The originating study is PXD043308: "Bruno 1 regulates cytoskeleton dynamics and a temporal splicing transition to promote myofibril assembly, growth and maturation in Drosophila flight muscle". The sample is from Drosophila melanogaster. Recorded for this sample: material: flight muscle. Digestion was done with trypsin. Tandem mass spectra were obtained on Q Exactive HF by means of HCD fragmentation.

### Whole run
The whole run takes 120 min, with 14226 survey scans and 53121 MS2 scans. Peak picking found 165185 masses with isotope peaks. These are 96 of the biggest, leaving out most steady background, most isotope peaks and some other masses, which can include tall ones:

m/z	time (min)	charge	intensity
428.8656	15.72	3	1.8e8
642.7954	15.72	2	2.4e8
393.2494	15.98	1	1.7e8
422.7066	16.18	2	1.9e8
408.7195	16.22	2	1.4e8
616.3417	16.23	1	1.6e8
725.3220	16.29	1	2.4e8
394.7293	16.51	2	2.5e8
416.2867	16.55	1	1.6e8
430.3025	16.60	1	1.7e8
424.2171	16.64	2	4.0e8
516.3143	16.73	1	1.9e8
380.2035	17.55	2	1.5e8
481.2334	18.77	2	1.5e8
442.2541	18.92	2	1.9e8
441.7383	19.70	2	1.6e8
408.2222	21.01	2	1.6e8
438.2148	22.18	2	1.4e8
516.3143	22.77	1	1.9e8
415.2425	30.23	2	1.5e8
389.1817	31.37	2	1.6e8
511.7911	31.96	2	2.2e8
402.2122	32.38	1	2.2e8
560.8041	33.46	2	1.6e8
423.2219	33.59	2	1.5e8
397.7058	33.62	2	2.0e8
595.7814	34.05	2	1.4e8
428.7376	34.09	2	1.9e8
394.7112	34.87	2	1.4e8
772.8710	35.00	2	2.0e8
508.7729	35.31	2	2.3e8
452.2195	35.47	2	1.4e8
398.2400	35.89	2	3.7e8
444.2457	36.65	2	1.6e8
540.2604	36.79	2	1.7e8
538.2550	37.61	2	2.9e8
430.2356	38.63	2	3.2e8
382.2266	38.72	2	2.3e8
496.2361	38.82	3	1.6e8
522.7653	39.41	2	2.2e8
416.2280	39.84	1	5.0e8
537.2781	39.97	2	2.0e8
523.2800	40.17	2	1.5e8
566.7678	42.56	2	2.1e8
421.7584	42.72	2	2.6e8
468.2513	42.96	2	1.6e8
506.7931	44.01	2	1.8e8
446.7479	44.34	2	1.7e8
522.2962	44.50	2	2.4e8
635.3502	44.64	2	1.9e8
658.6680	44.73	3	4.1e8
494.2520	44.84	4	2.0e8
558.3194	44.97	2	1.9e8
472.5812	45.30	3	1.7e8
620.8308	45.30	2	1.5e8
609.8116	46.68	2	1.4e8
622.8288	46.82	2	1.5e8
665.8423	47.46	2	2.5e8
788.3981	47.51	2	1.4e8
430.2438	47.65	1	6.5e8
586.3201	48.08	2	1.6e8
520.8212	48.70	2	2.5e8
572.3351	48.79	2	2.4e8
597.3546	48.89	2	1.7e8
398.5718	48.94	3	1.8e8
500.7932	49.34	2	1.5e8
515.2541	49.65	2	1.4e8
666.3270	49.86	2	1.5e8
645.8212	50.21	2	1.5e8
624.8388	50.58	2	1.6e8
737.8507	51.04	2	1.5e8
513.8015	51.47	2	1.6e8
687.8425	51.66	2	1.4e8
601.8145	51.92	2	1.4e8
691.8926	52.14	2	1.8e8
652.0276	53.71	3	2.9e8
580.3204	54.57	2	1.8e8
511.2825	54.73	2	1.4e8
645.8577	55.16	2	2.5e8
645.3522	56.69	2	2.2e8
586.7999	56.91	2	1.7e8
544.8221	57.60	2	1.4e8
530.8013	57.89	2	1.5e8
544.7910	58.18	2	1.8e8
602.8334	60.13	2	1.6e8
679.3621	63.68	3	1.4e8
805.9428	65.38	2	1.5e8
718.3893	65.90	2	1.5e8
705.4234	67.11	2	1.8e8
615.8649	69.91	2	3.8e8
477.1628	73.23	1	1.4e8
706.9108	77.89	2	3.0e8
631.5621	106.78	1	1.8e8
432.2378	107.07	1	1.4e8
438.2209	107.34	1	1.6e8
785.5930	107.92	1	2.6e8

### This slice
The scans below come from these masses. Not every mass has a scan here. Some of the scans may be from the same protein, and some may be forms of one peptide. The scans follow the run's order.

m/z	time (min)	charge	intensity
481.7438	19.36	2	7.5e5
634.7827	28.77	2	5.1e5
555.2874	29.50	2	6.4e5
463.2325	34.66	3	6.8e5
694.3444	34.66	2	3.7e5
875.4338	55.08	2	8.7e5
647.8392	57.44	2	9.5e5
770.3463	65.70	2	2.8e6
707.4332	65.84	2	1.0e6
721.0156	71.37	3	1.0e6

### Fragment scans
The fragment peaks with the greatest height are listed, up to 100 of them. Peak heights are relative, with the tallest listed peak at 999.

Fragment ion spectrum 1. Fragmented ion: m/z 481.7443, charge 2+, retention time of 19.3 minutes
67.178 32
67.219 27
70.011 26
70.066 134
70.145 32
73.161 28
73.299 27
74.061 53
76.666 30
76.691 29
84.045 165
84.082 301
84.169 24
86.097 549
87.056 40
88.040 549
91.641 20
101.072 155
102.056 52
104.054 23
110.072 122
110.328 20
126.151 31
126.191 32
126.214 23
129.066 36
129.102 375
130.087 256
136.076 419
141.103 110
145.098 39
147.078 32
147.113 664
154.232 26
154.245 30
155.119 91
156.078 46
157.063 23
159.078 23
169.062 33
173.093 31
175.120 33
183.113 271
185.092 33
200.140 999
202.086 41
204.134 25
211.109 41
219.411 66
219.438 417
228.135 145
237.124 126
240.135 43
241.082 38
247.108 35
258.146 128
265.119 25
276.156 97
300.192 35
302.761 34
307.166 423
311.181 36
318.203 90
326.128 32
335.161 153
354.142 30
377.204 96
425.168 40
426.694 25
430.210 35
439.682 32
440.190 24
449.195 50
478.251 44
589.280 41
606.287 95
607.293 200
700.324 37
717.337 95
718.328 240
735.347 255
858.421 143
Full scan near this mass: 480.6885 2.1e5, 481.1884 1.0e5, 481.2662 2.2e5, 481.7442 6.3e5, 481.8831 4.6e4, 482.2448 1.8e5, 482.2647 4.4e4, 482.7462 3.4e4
Identified fragments: a2 200.140; y1 147.113; immonium L/I 86.097; y1-H2O 129.102; immonium K-NH3 84.082; y1-NH3 130.087; y6 735.347; y6-NH3 718.328; y5 607.293; immonium E-H2O 84.045; immonium Q 101.072; b2 228.135; y2-H2O 258.146; y2 276.156; y3 377.204; y6-H2O 717.337; immonium T 74.061; immonium E 102.056; y4 478.251; b2-NH3 211.109; y5-H2O 589.280; a1 87.056
First choice: NLQETTEK (prob. 0.99)
Source protein: Myosin heavy chain-like, isoform G (Mhcl, Q0KI67)

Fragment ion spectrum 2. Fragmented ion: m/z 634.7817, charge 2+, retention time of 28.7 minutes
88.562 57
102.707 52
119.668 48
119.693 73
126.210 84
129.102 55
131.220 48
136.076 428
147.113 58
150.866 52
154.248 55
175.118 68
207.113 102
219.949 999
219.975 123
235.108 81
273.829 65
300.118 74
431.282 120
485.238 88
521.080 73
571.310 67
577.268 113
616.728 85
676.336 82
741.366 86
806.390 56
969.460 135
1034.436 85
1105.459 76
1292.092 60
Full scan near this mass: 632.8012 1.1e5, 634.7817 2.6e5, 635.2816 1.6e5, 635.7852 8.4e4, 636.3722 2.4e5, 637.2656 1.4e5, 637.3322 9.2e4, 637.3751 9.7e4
Identified fragments: immonium Y 136.076; y5 577.268; a2 207.113; y6 676.336; b2 235.108; y1 175.118
First choice: YADNEVNSNSR (prob. 0.90)
Source protein: Myosin heavy chain-like, isoform G (Mhcl, Q0KI67)

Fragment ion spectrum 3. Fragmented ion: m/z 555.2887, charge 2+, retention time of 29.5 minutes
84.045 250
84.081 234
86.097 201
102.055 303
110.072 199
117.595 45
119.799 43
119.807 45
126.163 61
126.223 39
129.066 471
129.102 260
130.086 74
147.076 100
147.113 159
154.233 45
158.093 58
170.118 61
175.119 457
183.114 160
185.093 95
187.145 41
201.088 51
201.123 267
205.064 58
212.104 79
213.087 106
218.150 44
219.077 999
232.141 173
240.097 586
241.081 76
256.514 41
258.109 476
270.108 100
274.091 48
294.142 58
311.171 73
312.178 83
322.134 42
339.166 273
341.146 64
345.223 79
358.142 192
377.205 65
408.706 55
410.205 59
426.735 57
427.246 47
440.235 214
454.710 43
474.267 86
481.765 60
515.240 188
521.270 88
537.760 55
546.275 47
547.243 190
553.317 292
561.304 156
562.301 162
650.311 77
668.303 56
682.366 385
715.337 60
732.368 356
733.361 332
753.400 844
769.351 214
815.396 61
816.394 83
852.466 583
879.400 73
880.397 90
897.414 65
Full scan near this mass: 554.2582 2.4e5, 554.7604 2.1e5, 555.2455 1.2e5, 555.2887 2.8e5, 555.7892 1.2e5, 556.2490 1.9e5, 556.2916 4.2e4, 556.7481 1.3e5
Identified fragments: y6 753.400; b2-H2O 240.097; y7 852.466; b2 258.109; y1 175.119; y5 682.366; a1 102.055; y4 553.317; b3-H2O 339.166; immonium E-H2O 84.045; y3 440.235; immonium L/I 86.097; immonium H 110.072; y2 312.178; b2-NH3 241.081; y6++ 377.205; y8-H2O++ 481.765; b4-H2O 410.205; y1-NH3 158.093; y7++ 426.735; internal AE 201.088; prec-H2O++ 546.275
First choice: EQVAELQHR (prob. 0.99)
Source protein: Myosin heavy chain-like, isoform G (Mhcl, Q0KI67)
Probable second peptide in the scan: DPGATDGGTYR [z=2] - b2 213.087; b3 270.108; b4 341.146; y6 668.303; y7 769.351

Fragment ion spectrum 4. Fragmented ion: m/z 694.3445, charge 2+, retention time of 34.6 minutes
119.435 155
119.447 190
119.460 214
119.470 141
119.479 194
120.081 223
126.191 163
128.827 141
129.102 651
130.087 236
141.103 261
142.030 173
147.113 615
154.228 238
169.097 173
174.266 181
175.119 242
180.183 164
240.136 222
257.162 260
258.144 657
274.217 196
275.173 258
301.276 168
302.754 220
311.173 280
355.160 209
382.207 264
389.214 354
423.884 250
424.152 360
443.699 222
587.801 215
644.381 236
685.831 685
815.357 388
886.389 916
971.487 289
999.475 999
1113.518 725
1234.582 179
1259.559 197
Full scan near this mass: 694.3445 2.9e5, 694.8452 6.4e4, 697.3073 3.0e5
Identified fragments: b9 999.475; b8 886.389; b10 1113.518; prec-NH3++ 685.831; y2-NH3 258.144; y1-H2O 129.102; y1 147.113; b7 815.357; y3 389.214; a9 971.487; y2-H2O 257.162; y2 275.173; y1-NH3 130.087; b8++ 443.699
First choice: VDRDAEEALNQK (prob. 0.90)
Source protein: Myosin heavy chain-like, isoform G (Mhcl, Q0KI67)

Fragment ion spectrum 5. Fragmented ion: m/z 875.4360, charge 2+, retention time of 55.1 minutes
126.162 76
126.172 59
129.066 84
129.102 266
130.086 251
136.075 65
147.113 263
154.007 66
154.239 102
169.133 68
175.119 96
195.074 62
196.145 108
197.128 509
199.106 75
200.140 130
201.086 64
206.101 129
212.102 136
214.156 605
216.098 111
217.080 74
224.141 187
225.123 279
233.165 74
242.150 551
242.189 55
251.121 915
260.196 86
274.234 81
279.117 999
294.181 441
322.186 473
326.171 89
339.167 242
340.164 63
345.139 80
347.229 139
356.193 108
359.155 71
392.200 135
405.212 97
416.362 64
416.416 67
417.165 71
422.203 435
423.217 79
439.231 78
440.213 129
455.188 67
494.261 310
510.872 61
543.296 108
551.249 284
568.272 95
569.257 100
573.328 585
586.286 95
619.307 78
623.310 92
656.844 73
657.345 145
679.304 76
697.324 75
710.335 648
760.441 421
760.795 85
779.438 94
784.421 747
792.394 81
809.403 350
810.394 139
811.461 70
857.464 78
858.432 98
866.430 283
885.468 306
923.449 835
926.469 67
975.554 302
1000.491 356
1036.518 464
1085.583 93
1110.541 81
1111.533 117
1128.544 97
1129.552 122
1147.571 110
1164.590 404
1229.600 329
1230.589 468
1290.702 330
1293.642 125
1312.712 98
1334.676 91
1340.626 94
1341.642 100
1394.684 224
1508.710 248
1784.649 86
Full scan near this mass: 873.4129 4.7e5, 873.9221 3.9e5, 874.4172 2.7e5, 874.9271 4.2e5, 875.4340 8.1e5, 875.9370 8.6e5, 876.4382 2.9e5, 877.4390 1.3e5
Identified fragments: y8 923.449; y6 710.335; a2 214.156; b2 242.150; y2 294.181; y10 1164.590; y7 809.403; y4 494.261; prec-H2O++ 866.430; b2-NH3 225.123; y1-H2O 129.102; y1 147.113; y1-NH3 130.086; y13 1508.710; b3-NH3 339.167; y12 1394.684; b2-H2O 224.141; b7-NH3 810.394; b4-NH3 440.213; y11 1293.642; y10-NH3 1147.571; b3 356.193; b5-NH3 569.257; y3-H2O 405.212; b5-H2O 568.272; b5 586.286; y5 623.310; b10-NH3 1110.541; internal NTE 345.139; b4-H2O 439.231; internal SEAE 417.165; internal TEQ 359.155
First choice: QLNTEQINVSEAEFK (prob. 0.99)
Source protein: Myosin heavy chain-like, isoform G (Mhcl, Q0KI67)

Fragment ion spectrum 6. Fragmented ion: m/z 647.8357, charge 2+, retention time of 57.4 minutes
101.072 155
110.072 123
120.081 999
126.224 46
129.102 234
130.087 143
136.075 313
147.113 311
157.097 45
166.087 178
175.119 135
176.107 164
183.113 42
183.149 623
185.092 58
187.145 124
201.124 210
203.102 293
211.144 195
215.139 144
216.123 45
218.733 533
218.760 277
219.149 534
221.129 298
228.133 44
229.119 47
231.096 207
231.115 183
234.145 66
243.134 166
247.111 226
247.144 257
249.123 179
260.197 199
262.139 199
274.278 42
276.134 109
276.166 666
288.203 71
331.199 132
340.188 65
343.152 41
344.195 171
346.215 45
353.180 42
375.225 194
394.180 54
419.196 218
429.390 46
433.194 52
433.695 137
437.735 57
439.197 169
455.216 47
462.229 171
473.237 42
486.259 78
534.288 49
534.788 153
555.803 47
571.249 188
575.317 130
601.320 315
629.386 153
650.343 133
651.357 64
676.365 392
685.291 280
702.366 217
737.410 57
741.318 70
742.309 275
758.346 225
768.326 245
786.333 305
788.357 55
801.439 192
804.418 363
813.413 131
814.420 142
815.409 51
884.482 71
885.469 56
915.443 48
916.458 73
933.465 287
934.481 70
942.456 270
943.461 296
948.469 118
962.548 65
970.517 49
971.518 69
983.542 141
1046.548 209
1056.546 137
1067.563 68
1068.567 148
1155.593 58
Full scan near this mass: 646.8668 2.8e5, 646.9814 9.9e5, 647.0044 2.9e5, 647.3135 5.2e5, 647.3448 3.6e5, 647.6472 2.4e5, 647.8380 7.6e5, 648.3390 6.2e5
Identified fragments: immonium F 120.081; y2 276.166; y6 676.365; y7 804.418; a2 221.129; y8 933.465; y9 1046.548; b2-H2O 231.115; b2 249.123; y4 462.229; b3-H2O 344.195; immonium Q 101.072; y1 175.119; y5 575.317; b4-H2O 473.237
First choice: FTLEQTLADTR (prob. 0.99)
Source protein: Myosin heavy chain-like, isoform G (Mhcl, Q0KI67)
Probable second peptide in the scan: RPSDDGGTPIEYFQIDK [z=3] - y1 147.113; y2 262.139; y3 375.225; b5 571.249; b7 685.291; b8 786.333; y6 813.413; y7 942.456

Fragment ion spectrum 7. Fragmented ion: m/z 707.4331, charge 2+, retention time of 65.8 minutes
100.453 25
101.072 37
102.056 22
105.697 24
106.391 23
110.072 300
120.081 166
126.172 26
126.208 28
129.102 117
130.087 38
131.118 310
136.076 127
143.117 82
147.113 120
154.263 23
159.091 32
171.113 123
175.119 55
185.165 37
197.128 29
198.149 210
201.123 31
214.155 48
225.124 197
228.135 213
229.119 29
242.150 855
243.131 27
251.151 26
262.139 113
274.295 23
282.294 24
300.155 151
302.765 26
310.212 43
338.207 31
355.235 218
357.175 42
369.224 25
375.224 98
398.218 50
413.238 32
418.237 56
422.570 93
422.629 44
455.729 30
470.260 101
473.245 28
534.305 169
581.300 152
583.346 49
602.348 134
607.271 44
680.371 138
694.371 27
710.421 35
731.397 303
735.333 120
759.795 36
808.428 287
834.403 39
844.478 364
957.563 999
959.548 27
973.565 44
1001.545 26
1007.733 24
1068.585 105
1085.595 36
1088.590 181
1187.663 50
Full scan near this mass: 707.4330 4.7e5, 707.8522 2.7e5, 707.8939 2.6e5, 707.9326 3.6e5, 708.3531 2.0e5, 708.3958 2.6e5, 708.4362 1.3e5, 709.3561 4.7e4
Identified fragments: none
First choice: no peptide assigned

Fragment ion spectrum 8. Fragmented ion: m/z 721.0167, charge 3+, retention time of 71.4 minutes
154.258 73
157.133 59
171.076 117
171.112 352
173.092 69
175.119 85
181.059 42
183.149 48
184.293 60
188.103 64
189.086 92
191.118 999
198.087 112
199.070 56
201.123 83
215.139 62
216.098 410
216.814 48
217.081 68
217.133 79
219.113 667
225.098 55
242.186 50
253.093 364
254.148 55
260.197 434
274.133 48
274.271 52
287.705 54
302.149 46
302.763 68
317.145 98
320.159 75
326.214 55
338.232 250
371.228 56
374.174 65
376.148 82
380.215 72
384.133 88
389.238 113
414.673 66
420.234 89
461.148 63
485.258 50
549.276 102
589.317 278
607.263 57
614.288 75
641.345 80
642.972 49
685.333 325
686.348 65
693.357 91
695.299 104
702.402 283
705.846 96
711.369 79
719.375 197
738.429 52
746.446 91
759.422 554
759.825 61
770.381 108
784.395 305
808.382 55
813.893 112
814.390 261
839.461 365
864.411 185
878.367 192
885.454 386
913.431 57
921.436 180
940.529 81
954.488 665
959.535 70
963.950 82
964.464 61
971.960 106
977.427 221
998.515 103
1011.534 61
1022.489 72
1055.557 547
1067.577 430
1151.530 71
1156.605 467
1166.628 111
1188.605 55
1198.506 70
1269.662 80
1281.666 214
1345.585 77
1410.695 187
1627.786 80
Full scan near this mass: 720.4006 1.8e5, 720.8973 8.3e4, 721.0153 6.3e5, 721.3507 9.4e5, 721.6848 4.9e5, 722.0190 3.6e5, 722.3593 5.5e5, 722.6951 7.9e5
Identified fragments: a2 191.118; b2 219.113; y8 954.488; y2 260.197; y9 1067.577; y7 839.461; y6 702.402; y5 589.317; y11 1281.666; y12 1410.695; y15++ 864.411; y16++ 921.436; y3 389.238; y14++ 813.893; y10 1166.628; y13++ 770.381; y17++ 971.960; internal TNT 317.145; y12++ 705.846; y7++ 420.234; y11++ 641.345; b3 320.159; internal SEED 461.148; y3-H2O 371.228; y2-H2O 242.186; b3-H2O 302.149
First choice: FATNTSEEDVIDHLAEELK (prob. 0.99)
Source protein: GH11843p (Dmel\CG13928, Q9W0C3)

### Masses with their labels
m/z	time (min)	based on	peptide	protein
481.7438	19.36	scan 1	NLQETTEK	Mhcl
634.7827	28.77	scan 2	YADNEVNSNSR	Mhcl
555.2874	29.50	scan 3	EQVAELQHR	Mhcl
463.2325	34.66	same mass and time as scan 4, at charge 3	VDRDAEEALNQK	Mhcl
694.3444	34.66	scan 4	VDRDAEEALNQK	Mhcl
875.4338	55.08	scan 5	QLNTEQINVSEAEFK	Mhcl
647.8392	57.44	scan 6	FTLEQTLADTR	Mhcl
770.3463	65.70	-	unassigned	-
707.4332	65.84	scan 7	unassigned	-
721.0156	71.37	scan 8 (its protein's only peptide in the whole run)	FATNTSEEDVIDHLAEELK	GH11843p (Q9W0C3) (rests on one peptide)

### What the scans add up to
- Scans 1, 2, 3, 4, 5 and 6: 6 peptides of Myosin heavy chain-like, isoform G (Mhcl, Q0KI67). These scans cover residues 1467-1474, 1631-1641, 1779-1790, 1905-1919, 1932-1940 and 2145-2155 of its 2160 residues.